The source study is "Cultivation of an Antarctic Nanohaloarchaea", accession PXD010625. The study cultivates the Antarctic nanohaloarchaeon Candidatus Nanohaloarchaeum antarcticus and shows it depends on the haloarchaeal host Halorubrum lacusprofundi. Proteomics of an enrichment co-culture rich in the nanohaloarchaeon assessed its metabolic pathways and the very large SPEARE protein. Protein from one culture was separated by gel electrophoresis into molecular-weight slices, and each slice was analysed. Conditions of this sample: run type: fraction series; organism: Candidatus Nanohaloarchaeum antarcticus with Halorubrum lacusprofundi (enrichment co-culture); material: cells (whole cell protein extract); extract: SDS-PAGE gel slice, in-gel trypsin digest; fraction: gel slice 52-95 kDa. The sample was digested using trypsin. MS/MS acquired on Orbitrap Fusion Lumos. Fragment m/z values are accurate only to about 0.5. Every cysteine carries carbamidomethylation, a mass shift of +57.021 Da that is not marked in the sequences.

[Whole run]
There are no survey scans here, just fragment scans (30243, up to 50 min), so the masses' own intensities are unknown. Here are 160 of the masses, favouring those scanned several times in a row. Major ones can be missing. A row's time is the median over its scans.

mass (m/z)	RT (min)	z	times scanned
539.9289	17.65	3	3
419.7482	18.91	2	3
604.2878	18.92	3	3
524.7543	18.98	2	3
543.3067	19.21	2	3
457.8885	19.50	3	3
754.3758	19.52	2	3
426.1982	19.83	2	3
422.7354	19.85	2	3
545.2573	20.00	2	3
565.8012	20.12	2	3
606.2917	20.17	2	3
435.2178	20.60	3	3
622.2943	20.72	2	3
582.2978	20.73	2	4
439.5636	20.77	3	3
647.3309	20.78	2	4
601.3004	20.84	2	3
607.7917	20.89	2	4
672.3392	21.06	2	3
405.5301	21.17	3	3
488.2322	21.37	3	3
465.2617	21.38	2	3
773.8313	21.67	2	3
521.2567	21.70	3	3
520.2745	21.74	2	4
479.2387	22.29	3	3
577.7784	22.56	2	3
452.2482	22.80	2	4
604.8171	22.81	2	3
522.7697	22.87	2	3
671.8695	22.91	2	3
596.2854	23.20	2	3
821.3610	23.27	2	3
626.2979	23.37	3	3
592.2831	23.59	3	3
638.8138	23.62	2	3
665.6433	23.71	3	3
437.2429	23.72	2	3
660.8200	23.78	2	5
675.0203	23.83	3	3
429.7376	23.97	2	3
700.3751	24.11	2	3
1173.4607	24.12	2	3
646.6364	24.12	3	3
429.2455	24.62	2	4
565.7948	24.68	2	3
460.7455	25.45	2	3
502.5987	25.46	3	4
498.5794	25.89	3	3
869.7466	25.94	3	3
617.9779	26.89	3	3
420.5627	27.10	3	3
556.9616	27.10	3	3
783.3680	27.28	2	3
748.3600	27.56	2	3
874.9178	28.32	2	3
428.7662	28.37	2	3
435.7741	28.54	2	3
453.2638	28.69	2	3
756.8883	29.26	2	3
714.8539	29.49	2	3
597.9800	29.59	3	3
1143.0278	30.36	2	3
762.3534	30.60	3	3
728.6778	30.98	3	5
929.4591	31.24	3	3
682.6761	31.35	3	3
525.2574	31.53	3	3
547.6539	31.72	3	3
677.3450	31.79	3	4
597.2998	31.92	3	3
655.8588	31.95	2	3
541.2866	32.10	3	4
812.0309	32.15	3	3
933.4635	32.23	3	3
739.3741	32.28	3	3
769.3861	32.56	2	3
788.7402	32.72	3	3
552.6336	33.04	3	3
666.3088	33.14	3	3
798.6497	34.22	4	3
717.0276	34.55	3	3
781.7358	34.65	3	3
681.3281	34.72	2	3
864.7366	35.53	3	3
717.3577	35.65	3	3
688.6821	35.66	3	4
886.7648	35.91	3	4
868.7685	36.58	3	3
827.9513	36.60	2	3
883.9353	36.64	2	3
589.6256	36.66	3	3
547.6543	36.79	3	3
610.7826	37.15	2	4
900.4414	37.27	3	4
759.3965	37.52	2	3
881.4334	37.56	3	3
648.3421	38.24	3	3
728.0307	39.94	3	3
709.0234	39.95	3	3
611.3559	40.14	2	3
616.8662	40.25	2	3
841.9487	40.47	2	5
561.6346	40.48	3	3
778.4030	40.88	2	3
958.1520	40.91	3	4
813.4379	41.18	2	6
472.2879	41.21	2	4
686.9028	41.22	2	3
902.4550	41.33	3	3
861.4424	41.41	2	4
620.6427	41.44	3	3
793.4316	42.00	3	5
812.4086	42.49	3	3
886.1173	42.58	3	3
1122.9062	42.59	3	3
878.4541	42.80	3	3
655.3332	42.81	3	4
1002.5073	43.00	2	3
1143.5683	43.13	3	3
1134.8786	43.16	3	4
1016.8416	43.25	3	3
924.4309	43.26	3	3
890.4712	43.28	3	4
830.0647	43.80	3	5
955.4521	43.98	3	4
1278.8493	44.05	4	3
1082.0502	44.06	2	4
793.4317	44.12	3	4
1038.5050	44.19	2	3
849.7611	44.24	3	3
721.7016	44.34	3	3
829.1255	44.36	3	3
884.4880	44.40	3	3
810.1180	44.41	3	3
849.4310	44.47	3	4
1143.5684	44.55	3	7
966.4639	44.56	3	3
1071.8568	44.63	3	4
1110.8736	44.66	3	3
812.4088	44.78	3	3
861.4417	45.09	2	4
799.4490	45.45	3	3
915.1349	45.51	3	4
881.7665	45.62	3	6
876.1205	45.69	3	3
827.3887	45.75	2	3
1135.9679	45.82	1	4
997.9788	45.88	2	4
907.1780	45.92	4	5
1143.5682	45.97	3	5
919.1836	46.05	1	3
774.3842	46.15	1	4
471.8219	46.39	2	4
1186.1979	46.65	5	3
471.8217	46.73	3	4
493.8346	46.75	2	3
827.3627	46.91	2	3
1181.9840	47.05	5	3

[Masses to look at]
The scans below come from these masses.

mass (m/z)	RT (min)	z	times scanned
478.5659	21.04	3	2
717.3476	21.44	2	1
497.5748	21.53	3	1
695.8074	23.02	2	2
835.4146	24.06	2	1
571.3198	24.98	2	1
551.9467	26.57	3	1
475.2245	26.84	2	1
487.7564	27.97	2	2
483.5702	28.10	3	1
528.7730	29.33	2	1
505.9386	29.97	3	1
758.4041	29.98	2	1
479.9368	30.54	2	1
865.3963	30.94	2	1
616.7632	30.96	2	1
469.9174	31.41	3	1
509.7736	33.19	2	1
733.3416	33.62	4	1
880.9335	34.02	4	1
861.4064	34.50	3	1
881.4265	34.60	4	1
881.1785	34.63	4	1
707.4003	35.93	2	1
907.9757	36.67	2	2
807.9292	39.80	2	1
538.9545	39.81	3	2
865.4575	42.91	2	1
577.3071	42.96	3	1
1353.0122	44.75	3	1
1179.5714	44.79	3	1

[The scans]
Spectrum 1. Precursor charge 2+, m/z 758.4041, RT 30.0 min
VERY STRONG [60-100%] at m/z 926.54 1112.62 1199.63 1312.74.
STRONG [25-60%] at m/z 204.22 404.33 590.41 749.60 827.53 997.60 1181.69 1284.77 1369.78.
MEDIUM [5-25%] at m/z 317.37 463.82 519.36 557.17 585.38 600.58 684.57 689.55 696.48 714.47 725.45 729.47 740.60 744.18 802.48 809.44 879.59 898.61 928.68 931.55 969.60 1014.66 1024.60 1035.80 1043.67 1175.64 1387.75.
Marked peaks: y_2 204.22 | y_3 317.37 | y_4 404.33 | b_8 2+ 463.82 | y_5 519.36 | b_5 585.38 | y_6 590.41 | b_11 2+ 600.58 | y_7 689.55 | b_6-H2O 696.48 | b_6 714.47 | p-H2O 2+ 749.60 | y_8 802.48 | b_7-H2O 809.44 | b_7 827.53 | a_8 898.61 | b_8 926.54 | y_9 931.55 | a_9 969.60 | b_9 997.60 | b_10 1112.62 | y_11 1175.64 | b_11-H2O 1181.69 | b_11 1199.63 | a_12 1284.77 | b_12 1312.74 | b_13 1369.78
Leading candidate: AIREDELVADSLGK
Confidence: 99%

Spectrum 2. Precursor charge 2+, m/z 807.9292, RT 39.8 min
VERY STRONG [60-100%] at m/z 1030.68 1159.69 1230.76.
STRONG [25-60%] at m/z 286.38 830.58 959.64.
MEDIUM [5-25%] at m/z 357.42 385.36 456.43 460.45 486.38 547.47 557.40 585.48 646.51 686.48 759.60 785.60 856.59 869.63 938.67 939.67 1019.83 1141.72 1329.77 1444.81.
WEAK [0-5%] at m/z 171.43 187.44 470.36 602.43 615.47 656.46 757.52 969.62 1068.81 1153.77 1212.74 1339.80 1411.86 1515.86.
Marked peaks: b_2 171.43 | b_3 286.38 | a_4 357.42 | b_4 385.36 | b_5 456.43 | y_3 460.45 | y_4 547.47 | a_6 557.40 | b_6 585.48 | y_5 646.51 | b_7 656.46 | a_8 757.52 | y_6 759.60 | b_8 785.60 | y_7 830.58 | b_9 856.59 | y_8 959.64 | b_10 969.62 | y_9 1030.68 | b_11 1068.81 | y_10-H2O 1141.72 | y_10 1159.69 | y_11-H2O 1212.74 | y_11 1230.76 | y_12 1329.77 | y_13 1444.81 | y_14 1515.86
Leading candidate: VADVAEAEALVSWVR
Confidence: 99%

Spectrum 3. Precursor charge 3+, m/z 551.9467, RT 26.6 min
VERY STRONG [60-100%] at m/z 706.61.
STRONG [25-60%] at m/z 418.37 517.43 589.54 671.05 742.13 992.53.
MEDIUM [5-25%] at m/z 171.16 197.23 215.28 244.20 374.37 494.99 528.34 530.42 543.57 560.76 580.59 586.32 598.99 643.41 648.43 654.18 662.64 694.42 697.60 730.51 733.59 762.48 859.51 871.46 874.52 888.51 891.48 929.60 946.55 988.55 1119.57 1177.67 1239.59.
Marked peaks: a_2 215.28 | y_4 418.37 | b_9-H2O 2+ 494.99 | y_5 517.43 | y_11-H2O 2+ 580.59 | y_11 2+ 589.54 | y_6 648.43 | y_12 2+ 671.05 | y_13-H2O 2+ 697.60 | y_13 2+ 706.61 | y_7 762.48 | y_8 891.48 | b_9-H2O 988.55 | y_9 992.53 | b_10-H2O 1119.57 | y_11 1177.67
Leading candidate: EIAYGKTENMVTAAR
Confidence: 99%

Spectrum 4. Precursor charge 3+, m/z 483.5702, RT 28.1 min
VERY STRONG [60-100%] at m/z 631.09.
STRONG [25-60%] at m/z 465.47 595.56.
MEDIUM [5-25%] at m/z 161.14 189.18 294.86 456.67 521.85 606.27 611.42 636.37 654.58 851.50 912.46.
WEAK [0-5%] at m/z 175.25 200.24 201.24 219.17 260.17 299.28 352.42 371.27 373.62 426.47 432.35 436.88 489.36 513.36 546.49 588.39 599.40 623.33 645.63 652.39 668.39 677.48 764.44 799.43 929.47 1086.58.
Marked peaks: a_2 161.14 | y_1 175.25 | b_2 189.18 | b_3 260.17 | y_4 2+ 294.86 | y_5 2+ 352.42 | y_3 432.35 | y_7 2+ 465.47 | y_8 2+ 521.85 | y_4 588.39 | y_9 2+ 595.56 | b_6-H2O 599.40 | y_10 2+ 631.09 | y_7-NH3 912.46 | y_7 929.47
Leading candidate: GMAFIPEDRQER
Confidence: 99%

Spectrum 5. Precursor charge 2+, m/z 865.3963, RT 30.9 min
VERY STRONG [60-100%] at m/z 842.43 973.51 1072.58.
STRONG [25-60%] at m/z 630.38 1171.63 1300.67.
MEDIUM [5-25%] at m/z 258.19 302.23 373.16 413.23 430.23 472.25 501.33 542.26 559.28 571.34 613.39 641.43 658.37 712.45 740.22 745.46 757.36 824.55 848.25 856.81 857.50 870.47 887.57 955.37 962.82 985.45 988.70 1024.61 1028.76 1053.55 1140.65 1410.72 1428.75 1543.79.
Marked peaks: b_2 302.23 | y_7 2+ 373.16 | b_3-NH3 413.23 | b_3 430.23 | y_5 501.33 | b_4-NH3 542.26 | b_4 559.28 | y_6-NH3 613.39 | y_6 630.38 | b_5-NH3 641.43 | b_5 658.37 | y_7 745.46 | b_6 757.36 | y_8 842.43 | b_7-H2O 870.47 | y_9-H2O 955.37 | y_9 973.51 | b_8 985.45 | y_10 1072.58 | y_11 1171.63 | y_12 1300.67 | y_13-H2O 1410.72 | y_13 1428.75 | y_14 1543.79
Leading candidate: WDQEVVMPDEGTPAR
Confidence: 99%

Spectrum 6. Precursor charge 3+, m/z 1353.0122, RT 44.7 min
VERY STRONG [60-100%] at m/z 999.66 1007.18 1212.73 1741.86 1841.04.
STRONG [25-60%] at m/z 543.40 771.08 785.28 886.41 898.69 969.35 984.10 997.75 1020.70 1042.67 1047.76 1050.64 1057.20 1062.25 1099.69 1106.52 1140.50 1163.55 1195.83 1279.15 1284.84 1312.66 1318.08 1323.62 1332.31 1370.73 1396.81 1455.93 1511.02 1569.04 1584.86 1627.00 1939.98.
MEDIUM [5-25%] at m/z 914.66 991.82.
Marked peaks: none
Leading candidate: not identified

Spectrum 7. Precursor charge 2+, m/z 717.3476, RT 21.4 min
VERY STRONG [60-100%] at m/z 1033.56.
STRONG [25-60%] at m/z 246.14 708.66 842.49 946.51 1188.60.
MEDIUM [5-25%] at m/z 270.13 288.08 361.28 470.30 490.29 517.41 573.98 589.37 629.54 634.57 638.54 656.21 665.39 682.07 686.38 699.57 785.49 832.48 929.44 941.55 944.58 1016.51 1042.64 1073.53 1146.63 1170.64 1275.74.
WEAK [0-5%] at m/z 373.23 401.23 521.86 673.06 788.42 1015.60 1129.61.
Marked peaks: y_2 246.14 | b_3-H2O 270.13 | b_3 288.08 | y_3 361.28 | a_4 373.23 | b_4 401.23 | b_5-H2O 470.30 | y_4 490.29 | y_9 2+ 517.41 | y_10 2+ 573.98 | y_5 589.37 | y_11-H2O 2+ 629.54 | y_11 2+ 638.54 | y_12-H2O 2+ 673.06 | y_12 2+ 682.07 | p-H2O 2+ 708.66 | y_7 832.48 | y_8-NH3 929.44 | b_9 944.58 | y_8 946.51 | y_9-H2O 1015.60 | y_9-NH3 1016.51 | y_9 1033.56 | b_10 1073.53 | y_10-NH3 1129.61 | y_10 1146.63 | b_11-H2O 1170.64 | b_11 1188.60 | y_11 1275.74
Leading candidate: ASEISNDKVEDAR
Confidence: 99%

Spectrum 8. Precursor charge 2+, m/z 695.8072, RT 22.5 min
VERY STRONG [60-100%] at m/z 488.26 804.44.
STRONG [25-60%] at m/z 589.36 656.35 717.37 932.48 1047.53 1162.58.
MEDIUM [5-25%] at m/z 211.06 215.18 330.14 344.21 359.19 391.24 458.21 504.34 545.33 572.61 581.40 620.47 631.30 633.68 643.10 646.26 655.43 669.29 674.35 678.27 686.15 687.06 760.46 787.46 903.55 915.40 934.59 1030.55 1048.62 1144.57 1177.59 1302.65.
Marked peaks: b_2-H2O 211.06 | b_3 344.21 | y_6 2+ 359.19 | y_3 391.24 | y_4 488.26 | y_5 589.36 | y_11 2+ 631.30 | b_6-H2O 656.35 | b_6 674.35 | p-H2O 2+ 687.06 | y_6 717.37 | y_7-NH3 787.46 | y_7 804.44 | b_8 903.55 | y_8-NH3 915.40 | y_8 932.48 | y_9-NH3 1030.55 | y_9 1047.53 | y_9 isotope 1048.62 | y_10-H2O 1144.57 | y_10 1162.58
Leading candidate: [Acetyl]-SVDDQSQTPSER
Confidence: 99%

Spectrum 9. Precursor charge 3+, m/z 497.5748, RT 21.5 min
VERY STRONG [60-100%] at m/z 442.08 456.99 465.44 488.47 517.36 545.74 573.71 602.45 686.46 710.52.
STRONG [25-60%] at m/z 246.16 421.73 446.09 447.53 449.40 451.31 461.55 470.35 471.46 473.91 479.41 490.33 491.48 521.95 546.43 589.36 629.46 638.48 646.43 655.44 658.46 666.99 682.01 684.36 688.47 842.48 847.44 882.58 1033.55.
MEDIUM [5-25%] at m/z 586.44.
Marked peaks: none
Leading candidate: unidentified

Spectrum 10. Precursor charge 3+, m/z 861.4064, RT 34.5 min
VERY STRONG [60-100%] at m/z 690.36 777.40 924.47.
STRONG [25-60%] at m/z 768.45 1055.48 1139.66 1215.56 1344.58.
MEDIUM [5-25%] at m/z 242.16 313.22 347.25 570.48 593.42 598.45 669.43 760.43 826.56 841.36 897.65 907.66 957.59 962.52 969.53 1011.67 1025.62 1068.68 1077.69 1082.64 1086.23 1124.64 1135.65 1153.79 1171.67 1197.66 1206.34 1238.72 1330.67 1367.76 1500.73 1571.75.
Marked peaks: b_3 242.16 | b_4 313.22 | y_3 347.25 | b_12 2+ 570.48 | y_5 593.42 | b_7 669.43 | y_6 690.36 | y_7-NH3 760.43 | b_8 768.45 | y_7 777.40 | y_8 924.47 | y_17 2+ 957.59 | b_10 1011.67 | y_9 1055.48 | b_11 1082.64 | y_19 2+ 1086.23 | y_20 2+ 1135.65 | b_12 1139.66 | y_22-H2O 2+ or y_10-H2O 1197.66 | y_10 1215.56 | b_13 1238.72 | y_11 1344.58 | b_14 1367.76 | y_13 1500.73 | y_14 1571.75
Leading candidate: AVAAVEQVKDAGVECMFSPMDATR
Confidence: 99%

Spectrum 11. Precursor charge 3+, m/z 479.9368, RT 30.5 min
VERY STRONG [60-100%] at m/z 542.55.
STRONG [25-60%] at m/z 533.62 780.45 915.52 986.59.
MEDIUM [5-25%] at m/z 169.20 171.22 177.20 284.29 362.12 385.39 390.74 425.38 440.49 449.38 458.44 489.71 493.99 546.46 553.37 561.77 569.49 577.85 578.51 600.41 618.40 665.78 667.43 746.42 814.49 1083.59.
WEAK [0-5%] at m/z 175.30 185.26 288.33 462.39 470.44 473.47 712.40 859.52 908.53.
Marked peaks: b_2 171.22 | y_1 175.30 | b_3 284.29 | y_2 288.33 | y_9 3+ 362.12 | y_3 425.38 | y_7-H2O 2+ 449.38 | y_7 2+ 458.44 | y_8 2+ 493.99 | y_9 2+ 542.55 | y_4 553.37 | y_10 2+ 577.85 | y_5 667.43 | y_6 814.49 | y_7 915.52 | y_8 986.59 | y_9 1083.59
Leading candidate: LGIAPATFNQHLR
Confidence: 99%

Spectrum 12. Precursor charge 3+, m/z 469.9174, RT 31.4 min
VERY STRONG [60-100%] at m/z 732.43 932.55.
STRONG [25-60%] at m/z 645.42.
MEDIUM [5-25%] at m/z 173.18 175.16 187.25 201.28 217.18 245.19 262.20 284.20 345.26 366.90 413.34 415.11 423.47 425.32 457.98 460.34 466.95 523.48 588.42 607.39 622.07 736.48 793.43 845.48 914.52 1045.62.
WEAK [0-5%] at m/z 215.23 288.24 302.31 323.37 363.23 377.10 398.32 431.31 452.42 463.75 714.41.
Marked peaks: y_1 175.16 | b_2 262.20 | y_2 288.24 | y_5 2+ 323.37 | b_3-H2O 345.26 | b_3 363.23 | y_6 2+ 366.90 | y_7 2+ 423.47 | y_3 425.32 | y_8-H2O 2+ 457.98 | y_8 2+ 466.95 | y_9 2+ 523.48 | y_4 588.42 | y_11-H2O 2+ 622.07 | y_5 645.42 | y_6-H2O 714.41 | y_6 732.43 | y_7 845.48 | y_8-H2O 914.52 | y_8 932.55 | y_9 1045.62
Leading candidate: FNTISISGYHIR
Confidence: 99%

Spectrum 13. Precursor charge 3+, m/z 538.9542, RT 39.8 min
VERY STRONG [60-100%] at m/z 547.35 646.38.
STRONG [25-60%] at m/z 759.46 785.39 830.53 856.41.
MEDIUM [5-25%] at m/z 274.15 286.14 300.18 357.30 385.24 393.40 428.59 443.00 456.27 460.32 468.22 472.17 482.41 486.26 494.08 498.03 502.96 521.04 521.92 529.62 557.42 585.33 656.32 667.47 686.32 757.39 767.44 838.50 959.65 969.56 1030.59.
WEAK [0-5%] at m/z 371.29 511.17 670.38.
Same neutral mass as scan 2, in a different charge state and at about the same time. The peaks in common include scan 2's b_10, y_3, y_4, y_5, y_6, y_7, y_8 and y_9.
Marked peaks: b_3 286.14 | b_4 385.24 | b_8 2+ 393.40 | b_5 456.27 | y_3 460.32 | y_4 547.35 | b_6 585.33 | y_5 646.38 | b_7 656.32 | a_8 757.39 | y_6 759.46 | b_8-H2O 767.44 | b_8 785.39 | y_7 830.53 | b_9-H2O 838.50 | b_9 856.41 | y_8 959.65 | b_10 969.56 | y_9 1030.59
Leading candidate: VADVAEAEALVSWVR
Confidence: 99%

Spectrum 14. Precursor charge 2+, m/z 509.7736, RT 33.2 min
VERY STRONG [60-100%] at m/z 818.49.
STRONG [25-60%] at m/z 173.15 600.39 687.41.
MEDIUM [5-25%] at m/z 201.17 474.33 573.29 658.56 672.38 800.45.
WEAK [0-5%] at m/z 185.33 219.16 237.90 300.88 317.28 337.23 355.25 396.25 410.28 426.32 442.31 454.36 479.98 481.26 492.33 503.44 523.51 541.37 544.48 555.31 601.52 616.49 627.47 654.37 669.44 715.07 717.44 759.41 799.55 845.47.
Marked peaks: a_2 173.15 | b_2 201.17 | y_5 2+ 300.88 | y_3 317.28 | y_4 503.44 | y_5 600.39 | y_5 isotope 601.52 | y_6-H2O 669.44 | y_6 687.41 | y_7-H2O 800.45 | y_7 818.49
Leading candidate: SIMSPWAVK
Confidence: 90%

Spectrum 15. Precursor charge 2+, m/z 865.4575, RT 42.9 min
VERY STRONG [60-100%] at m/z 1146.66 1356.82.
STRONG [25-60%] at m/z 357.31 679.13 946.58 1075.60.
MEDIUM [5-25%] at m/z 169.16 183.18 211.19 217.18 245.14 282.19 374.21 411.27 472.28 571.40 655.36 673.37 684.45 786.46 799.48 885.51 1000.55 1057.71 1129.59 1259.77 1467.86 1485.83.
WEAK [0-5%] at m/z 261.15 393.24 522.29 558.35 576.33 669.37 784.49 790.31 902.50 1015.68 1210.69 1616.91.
Marked peaks: a_2 217.18 | b_2 245.14 | y_3 357.31 | b_3 374.21 | y_4 472.28 | y_5 571.40 | b_6 655.36 | y_12 2+ 679.13 | y_6 684.45 | b_7 784.49 | y_7 799.48 | y_8 946.58 | y_9-H2O 1057.71 | y_9 1075.60 | y_10-NH3 1129.59 | y_10 1146.66 | y_11 1259.77 | y_12 1356.82 | y_13-H2O 1467.86 | y_13 1485.83 | y_14 1616.91
Leading candidate: IMEPLAEFDLVDPLK
Confidence: 99%

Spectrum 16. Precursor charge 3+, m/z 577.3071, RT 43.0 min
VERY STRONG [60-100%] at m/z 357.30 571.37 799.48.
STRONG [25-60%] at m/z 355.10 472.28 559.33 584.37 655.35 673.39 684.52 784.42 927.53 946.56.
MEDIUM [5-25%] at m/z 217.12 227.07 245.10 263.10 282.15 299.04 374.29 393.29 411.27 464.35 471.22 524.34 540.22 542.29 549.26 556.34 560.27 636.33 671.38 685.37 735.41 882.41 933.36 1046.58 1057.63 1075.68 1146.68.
The same neutral mass as scan 15, in a different charge state and at about the same time. Recurring here: that scan's y_3, y_4, y_5, y_6, y_7, y_8, y_9 and y_10.
Marked peaks: a_2 217.12 | b_2 245.10 | y_3 357.30 | b_3 374.29 | b_4 471.22 | y_4 472.28 | a_5 556.34 | y_5 571.37 | b_5 584.37 | b_6 655.35 | y_6 684.52 | y_6 isotope 685.37 | b_7 784.42 | y_7 799.48 | y_8 946.56 | b_9 1046.58 | y_9-H2O 1057.63 | y_9 1075.68 | y_10 1146.68
Leading candidate: IMEPLAEFDLVDPLK
Confidence: 99%

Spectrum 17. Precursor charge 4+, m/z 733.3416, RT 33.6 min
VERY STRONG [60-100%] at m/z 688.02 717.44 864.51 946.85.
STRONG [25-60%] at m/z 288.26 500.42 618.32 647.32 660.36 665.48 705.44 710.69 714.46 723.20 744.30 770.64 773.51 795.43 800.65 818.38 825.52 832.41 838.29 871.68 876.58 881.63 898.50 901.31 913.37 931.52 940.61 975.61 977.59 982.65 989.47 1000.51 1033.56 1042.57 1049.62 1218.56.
Marked peaks: none
Leading candidate: unidentified

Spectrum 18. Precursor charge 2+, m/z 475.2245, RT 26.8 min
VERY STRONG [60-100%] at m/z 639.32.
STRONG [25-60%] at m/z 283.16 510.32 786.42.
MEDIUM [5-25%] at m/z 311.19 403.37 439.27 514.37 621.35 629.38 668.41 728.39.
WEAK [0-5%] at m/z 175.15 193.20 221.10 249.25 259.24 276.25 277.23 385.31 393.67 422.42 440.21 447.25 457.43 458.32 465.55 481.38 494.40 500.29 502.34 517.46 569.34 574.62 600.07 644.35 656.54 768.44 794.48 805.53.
Marked peaks: y_1 175.15 | y_2-NH3 259.24 | y_2 276.25 | a_2 283.16 | b_2 311.19 | y_3 439.27 | b_3 440.21 | y_4 510.32 | y_5-H2O 621.35 | y_5 639.32 | y_6-H2O 768.44 | y_6 786.42
Leading candidate: YFEAYTR
Confidence: 99%

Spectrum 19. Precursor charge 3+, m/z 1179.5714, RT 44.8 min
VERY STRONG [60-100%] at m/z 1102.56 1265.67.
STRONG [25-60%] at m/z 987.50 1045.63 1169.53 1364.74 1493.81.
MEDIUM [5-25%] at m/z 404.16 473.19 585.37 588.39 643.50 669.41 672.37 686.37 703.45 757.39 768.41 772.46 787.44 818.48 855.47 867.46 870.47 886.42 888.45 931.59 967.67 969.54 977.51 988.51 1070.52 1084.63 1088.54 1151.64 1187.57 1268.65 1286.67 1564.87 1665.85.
Marked peaks: y_4 404.16 | y_6 588.39 | b_7 672.37 | y_7-NH3 686.37 | y_7 703.45 | b_8 787.44 | y_8 818.48 | b_9-H2O 870.47 | b_9 888.45 | y_9 931.59 | b_10-H2O 969.54 | b_10 987.50 | y_10 988.51 | y_11 1045.63 | b_11-H2O 1070.52 | y_12-H2O 1084.63 | b_11 1088.54 | y_12 1102.56 | b_12-H2O 1169.53 | b_12 1187.57 | y_13 1265.67 | b_13-H2O 1268.65 | b_13 1286.67 | y_14 1364.74 | y_15 1493.81 | y_16 1564.87 | y_17 1665.85
Leading candidate: AIVDDGTDTVTVVLDDELTAEVYGGGLDDALDAAK
Confidence: 99%

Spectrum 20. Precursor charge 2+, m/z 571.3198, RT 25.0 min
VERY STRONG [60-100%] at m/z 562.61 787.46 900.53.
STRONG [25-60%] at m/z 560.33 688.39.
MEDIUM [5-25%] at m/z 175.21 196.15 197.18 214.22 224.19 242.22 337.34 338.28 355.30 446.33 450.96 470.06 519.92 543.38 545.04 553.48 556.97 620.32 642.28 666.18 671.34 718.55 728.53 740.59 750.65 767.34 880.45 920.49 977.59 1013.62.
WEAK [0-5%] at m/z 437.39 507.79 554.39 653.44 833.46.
Marked peaks: y_1 175.21 | a_2 214.22 | b_2-H2O 224.19 | b_2 242.22 | b_3-H2O 337.34 | b_3-NH3 338.28 | b_3 355.30 | b_4-NH3 437.39 | y_4 446.33 | y_8 2+ 450.96 | y_5-NH3 543.38 | y_5 560.33 | p-H2O 2+ 562.61 | y_6-NH3 671.34 | y_6 688.39 | b_7 767.34 | y_7 787.46 | y_8 900.53 | y_9 1013.62
Leading candidate: QIIVQNAAER
Confidence: 99%

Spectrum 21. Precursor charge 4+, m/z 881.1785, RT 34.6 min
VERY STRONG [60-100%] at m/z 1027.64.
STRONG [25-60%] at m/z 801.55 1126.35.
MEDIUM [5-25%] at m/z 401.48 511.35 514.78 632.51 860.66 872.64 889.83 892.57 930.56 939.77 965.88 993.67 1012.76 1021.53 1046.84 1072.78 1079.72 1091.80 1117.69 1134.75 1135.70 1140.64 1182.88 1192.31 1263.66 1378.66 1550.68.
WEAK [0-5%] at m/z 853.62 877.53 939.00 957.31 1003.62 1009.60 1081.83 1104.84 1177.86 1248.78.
Marked peaks: y_7 2+ 401.48 | b_9 2+ 511.35 | b_11 2+ or b_6 632.51 | y_7 801.55 | b_16 2+ 889.83 | b_8 892.57 | y_8 930.56 | b_17 2+ 939.00 | y_9-H2O 1009.60 | b_18 2+ 1012.76 | b_9 1021.53 | y_9 1027.64 | y_20 2+ 1072.78 | b_20 2+ 1091.80 | b_10-NH3 1117.69 | b_21-H2O 2+ 1126.35 | b_10 1134.75 | b_10 isotope 1135.70 | y_10 1140.64 | b_11 1263.66 | b_12 1378.66 | b_14 1550.68
Leading candidate: MGRGETPYEIEN[Deamidated]GDKVVFSASIIPEPTNEGQR
Confidence: 95%

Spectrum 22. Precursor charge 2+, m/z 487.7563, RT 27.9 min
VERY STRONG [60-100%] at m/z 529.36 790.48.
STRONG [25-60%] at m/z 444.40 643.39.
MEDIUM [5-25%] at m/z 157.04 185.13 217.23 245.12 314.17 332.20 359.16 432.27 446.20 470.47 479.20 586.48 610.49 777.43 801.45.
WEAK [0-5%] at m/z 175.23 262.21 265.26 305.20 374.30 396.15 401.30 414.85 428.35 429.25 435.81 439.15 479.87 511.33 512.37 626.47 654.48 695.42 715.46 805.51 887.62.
Marked peaks: a_2 157.04 | y_1 175.23 | b_2 185.13 | y_5 2+ 265.26 | b_3-H2O 314.17 | b_3 332.20 | b_4-H2O 428.35 | b_4-NH3 429.25 | y_4 432.27 | y_8 2+ 444.40 | b_4 446.20 | y_5-H2O 511.33 | y_5-NH3 512.37 | y_5 529.36 | y_6 643.39 | y_7 790.48 | y_8 887.62
Leading candidate: SPFNPSGIR
Confidence: 99%

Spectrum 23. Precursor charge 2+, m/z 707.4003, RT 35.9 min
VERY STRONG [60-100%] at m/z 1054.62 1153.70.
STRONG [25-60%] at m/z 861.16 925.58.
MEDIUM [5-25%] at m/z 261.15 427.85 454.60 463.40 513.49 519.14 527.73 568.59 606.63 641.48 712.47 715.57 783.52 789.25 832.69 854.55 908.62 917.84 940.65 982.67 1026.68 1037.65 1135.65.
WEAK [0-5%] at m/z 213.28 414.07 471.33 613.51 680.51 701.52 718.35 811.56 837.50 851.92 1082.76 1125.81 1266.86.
Marked peaks: y_2 261.15 | b_9 2+ 427.85 | b_10 2+ 463.40 | y_4-H2O 471.33 | b_11 2+ 527.73 | a_6 613.51 | b_6 641.48 | b_7 712.47 | b_8 783.52 | b_9-NH3 837.50 | b_9 854.55 | b_10-NH3 908.62 | b_10 925.58 | a_11 1026.68 | b_11-NH3 1037.65 | b_11 1054.62 | b_12-H2O 1135.65 | b_12 1153.70 | b_13 1266.86
Leading candidate: AKLNTLAAAAEVLE
Confidence: 95%

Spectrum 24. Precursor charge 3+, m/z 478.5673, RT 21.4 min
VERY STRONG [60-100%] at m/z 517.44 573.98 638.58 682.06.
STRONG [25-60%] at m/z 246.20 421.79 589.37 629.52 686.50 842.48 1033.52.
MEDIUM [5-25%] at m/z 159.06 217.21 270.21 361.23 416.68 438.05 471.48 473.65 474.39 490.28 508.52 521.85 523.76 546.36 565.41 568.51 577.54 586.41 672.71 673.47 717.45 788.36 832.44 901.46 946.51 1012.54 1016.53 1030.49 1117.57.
Same neutral mass as scan 7, at another charge and at about the same time. Recurring here: scan 7's y_5, y_7, y_8, y_9, y_9 2+, y_10 2+, y_11 2+ and y_12 2+.
Marked peaks: b_2 159.06 | y_2 246.20 | b_3-H2O 270.21 | y_3 361.23 | y_7 2+ 416.68 | y_8 2+ 473.65 | y_4 490.28 | y_9-H2O 2+ 508.52 | y_9 2+ 517.44 | y_10 2+ 573.98 | y_5 589.37 | y_11-H2O 2+ 629.52 | y_11 2+ 638.58 | y_12 2+ 682.06 | y_6 or b_7 717.45 | y_7 832.44 | y_8 946.51 | y_9-NH3 1016.53 | y_9 1033.52
Leading candidate: ASEISNDKVEDAR
Confidence: 99%

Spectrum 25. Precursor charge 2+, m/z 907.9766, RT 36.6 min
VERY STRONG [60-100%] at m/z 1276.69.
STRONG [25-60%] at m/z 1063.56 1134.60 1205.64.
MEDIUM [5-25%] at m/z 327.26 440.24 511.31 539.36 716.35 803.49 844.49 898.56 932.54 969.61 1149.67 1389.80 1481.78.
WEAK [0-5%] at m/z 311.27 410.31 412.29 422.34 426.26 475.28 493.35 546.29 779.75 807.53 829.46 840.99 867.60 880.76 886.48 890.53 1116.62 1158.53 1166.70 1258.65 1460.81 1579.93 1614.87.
Marked peaks: a_4 327.26 | b_5 426.26 | y_5 475.28 | a_6 511.31 | b_6 539.36 | y_6 546.29 | y_8 716.35 | y_9 803.49 | p-H2O 2+ 898.56 | y_10 932.54 | y_11 1063.56 | y_12-H2O 1116.62 | y_12 1134.60 | y_13 1205.64 | y_14-H2O 1258.65 | y_14 1276.69 | y_15 1389.80 | y_16 1460.81 | y_18 1614.87
Leading candidate: VTGPAIAAAMESGLASGGVR
Confidence: 99%

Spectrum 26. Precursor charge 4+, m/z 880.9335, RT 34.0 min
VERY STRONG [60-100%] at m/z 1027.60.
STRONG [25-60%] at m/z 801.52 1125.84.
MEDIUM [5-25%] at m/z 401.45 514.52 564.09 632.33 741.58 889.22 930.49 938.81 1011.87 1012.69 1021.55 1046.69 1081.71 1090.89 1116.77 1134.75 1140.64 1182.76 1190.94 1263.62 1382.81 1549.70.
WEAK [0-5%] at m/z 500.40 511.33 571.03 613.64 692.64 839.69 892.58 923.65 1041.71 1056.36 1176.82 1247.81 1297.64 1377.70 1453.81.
Compared with scan 21, this peptide measures about 0.98 Da lighter. The peaks in common include that scan's b_9 2+, b_11, b_17 2+, y_7, y_7 2+, y_8, y_9 and y_10.
Marked peaks: y_7 2+ 401.45 | b_9 2+ 511.33 | y_9 2+ 514.52 | y_10 2+ 571.03 | b_6 632.33 | y_7 801.52 | b_15 2+ 839.69 | b_16 2+ 889.22 | b_8 892.58 | y_8 930.49 | b_17 2+ 938.81 | b_9 1021.55 | y_9 1027.60 | b_19-H2O 2+ 1046.69 | b_21-H2O 2+ 1125.84 | b_21 2+ 1134.75 | y_10 1140.64 | b_23 2+ 1247.81 | b_11 1263.62 | b_12 1377.70 | b_14 1549.70
Leading candidate: MGRGETPYEIENGDKVVFSASIIPEPTNEGQR
Confidence: 99%

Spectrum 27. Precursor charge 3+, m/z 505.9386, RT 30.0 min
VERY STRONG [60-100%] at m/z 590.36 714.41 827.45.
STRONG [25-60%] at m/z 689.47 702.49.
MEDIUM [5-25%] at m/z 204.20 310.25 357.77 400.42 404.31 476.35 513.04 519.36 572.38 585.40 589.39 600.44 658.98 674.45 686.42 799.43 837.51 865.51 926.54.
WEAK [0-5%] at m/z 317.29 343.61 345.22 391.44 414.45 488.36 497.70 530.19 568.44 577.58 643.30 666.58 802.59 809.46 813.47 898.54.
The same neutral mass as scan 1, in a different charge state and at about the same time. Recurring here: scan 1's b_11 2+, y_2, y_3, y_4, y_5, y_6, y_7 and y_8.
Marked peaks: y_2 204.20 | y_3 317.29 | y_7 2+ 345.22 | b_6 2+ 357.77 | y_4 404.31 | b_7 2+ 414.45 | y_5 519.36 | y_6-H2O 572.38 | b_5 585.40 | y_6 590.36 | b_11 2+ 600.44 | y_12 2+ 666.58 | a_6 686.42 | y_7 689.47 | b_6 714.41 | y_8 802.59 | b_7-H2O 809.46 | b_7 827.45 | b_8 926.54
Leading candidate: AIREDELVADSLGK
Confidence: 99%

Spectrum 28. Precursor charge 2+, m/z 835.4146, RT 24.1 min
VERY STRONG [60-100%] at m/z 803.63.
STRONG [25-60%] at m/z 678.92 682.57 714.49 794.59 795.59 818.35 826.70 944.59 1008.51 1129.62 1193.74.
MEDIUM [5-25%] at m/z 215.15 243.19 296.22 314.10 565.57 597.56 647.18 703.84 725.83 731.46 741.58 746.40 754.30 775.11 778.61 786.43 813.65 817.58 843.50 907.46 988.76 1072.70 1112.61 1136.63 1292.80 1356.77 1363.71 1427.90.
Compared with scan 3, the neutral mass is about 16.00 Da heavier. Moved by the same mass, divided by the ion's charge: scan 3's y_7 to 778.61, y_8 to 907.46, y_9 to 1008.51, y_11 to 1193.74, y_11 2+ to 597.56.
Marked peaks: a_2 215.15 | b_2 243.19 | b_3-H2O 296.22 | b_3 314.10 | y_11 2+ 597.56 | y_12 2+ 678.92 | y_13 2+ 714.49 | b_7-NH3 746.40 | y_7 778.61 | p-H2O 2+ 826.70 | y_8 907.46 | y_9 1008.51 | y_10 1136.63 | y_11 1193.74 | y_12 1356.77 | y_13 1427.90
Leading candidate: EIAYGKTENM[Oxidation]VTAAR
Confidence: 99%

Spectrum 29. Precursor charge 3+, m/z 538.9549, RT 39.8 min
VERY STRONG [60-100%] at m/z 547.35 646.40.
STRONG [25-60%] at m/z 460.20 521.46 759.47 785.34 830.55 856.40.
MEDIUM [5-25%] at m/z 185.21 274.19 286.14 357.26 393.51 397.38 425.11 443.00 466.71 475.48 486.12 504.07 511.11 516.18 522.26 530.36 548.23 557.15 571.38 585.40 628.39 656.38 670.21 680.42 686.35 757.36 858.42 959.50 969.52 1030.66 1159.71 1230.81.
The same neutral mass as scan 2, at another charge and at about the same time. Shared peaks include scan 2's y_4, y_5, y_6, y_7, y_8, y_9, y_10 and y_11.
Marked peaks: y_2 274.19 | b_3 286.14 | a_4 357.26 | b_8 2+ 393.51 | y_3 460.20 | y_9 2+ 516.18 | y_4-NH3 530.36 | y_4 547.35 | y_4 isotope 548.23 | y_10-H2O 2+ 571.38 | b_6 585.40 | y_5-H2O 628.39 | y_5 646.40 | b_7 656.38 | a_8 757.36 | y_6 759.47 | b_8 785.34 | y_7 830.55 | b_9 856.40 | y_8 959.50 | b_10 969.52 | y_9 1030.66 | y_10 1159.71 | y_11 1230.81
Leading candidate: VADVAEAEALVSWVR
Confidence: 99%

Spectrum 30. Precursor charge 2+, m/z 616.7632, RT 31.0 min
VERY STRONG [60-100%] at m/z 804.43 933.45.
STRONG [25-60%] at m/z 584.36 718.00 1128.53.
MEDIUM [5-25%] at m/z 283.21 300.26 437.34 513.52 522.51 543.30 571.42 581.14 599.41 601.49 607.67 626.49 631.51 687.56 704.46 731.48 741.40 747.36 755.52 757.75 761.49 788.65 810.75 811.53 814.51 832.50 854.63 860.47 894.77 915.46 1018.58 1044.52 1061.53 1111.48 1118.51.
Marked peaks: b_3-NH3 283.21 | b_3 300.26 | y_3 437.34 | y_4 584.36 | p-H2O 2+ 607.67 | y_5 747.36 | y_6 804.43 | y_7-H2O 915.46 | y_7 933.45 | y_8-NH3 1044.52 | y_8 1061.53 | y_9 1118.51
Leading candidate: NGQEGYFMMR
Confidence: 99%

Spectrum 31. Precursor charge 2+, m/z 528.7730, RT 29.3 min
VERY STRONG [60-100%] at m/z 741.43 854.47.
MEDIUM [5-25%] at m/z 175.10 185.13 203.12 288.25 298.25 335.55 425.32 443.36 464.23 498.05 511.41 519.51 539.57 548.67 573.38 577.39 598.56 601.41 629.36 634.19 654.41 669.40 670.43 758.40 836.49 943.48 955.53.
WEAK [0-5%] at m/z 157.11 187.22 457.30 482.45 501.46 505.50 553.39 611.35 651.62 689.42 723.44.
Marked peaks: a_2 175.10 | b_2-H2O 185.13 | b_2 203.12 | a_3 288.25 | b_3-H2O 298.25 | y_3 425.32 | y_4 553.39 | y_5 654.41 | y_6-H2O 723.44 | y_6 741.43 | y_7-H2O 836.49 | y_7 854.47 | y_8 955.53
Leading candidate: TTLSTQFMK
Confidence: 99%

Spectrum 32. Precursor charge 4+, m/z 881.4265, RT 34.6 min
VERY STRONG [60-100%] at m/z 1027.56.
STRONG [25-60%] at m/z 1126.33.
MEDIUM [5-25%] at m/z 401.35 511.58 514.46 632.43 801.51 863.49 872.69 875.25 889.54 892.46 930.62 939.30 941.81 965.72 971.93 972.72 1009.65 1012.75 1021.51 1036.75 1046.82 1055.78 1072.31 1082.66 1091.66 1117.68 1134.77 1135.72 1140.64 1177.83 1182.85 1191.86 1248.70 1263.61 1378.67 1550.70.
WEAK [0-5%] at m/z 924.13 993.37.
Marked peaks: y_7 2+ 401.35 | b_9 2+ 511.58 | y_9 2+ 514.46 | b_6 or b_11 2+ 632.43 | y_7 801.51 | b_16 2+ 889.54 | b_8 892.46 | b_17 2+ 939.30 | y_9-H2O 1009.65 | b_18 2+ 1012.75 | b_9 1021.51 | y_9 1027.56 | b_20-H2O 2+ 1082.66 | b_20 2+ 1091.66 | b_10-NH3 1117.68 | b_21-H2O 2+ 1126.33 | b_10 or b_21 2+ 1134.77 | y_10 1140.64 | b_22-H2O 2+ 1182.85 | b_22 2+ 1191.86 | b_11 1263.61 | b_12 1378.67 | b_14 1550.70
Leading candidate: MGRGETPYEIEN[Deamidated]GDKVVFSASIIPEPTNEGQR with an M+1 precursor
Confidence: 90%

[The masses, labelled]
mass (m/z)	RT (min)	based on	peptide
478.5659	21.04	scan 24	ASEISNDKVEDAR
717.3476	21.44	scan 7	ASEISNDKVEDAR
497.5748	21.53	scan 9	no label
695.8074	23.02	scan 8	[Acetyl]-SVDDQSQTPSER
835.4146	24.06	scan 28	EIAYGKTENM[Oxidation]VTAAR
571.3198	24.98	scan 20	QIIVQNAAER
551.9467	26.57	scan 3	EIAYGKTENMVTAAR
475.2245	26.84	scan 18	YFEAYTR
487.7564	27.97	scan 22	SPFNPSGIR
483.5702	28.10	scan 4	GMAFIPEDRQER
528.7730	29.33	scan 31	TTLSTQFMK
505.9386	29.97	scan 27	AIREDELVADSLGK
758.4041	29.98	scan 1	AIREDELVADSLGK
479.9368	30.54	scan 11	LGIAPATFNQHLR
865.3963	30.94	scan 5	WDQEVVMPDEGTPAR
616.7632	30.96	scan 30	NGQEGYFMMR
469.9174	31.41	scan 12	FNTISISGYHIR
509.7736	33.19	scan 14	SIMSPWAVK
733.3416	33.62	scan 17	no label
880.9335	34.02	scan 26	MGRGETPYEIENGDKVVFSASIIPEPTNEGQR
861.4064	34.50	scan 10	AVAAVEQVKDAGVECMFSPMDATR
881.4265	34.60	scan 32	MGRGETPYEIEN[Deamidated]GDKVVFSASIIPEPTNEGQR with an M+1 precursor
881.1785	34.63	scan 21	MGRGETPYEIEN[Deamidated]GDKVVFSASIIPEPTNEGQR
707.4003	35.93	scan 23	AKLNTLAAAAEVLE
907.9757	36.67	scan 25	VTGPAIAAAMESGLASGGVR
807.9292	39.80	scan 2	VADVAEAEALVSWVR
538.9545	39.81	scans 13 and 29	VADVAEAEALVSWVR
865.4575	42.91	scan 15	IMEPLAEFDLVDPLK
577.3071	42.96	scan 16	IMEPLAEFDLVDPLK
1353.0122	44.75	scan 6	no label
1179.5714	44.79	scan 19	AIVDDGTDTVTVVLDDELTAEVYGGGLDDALDAAK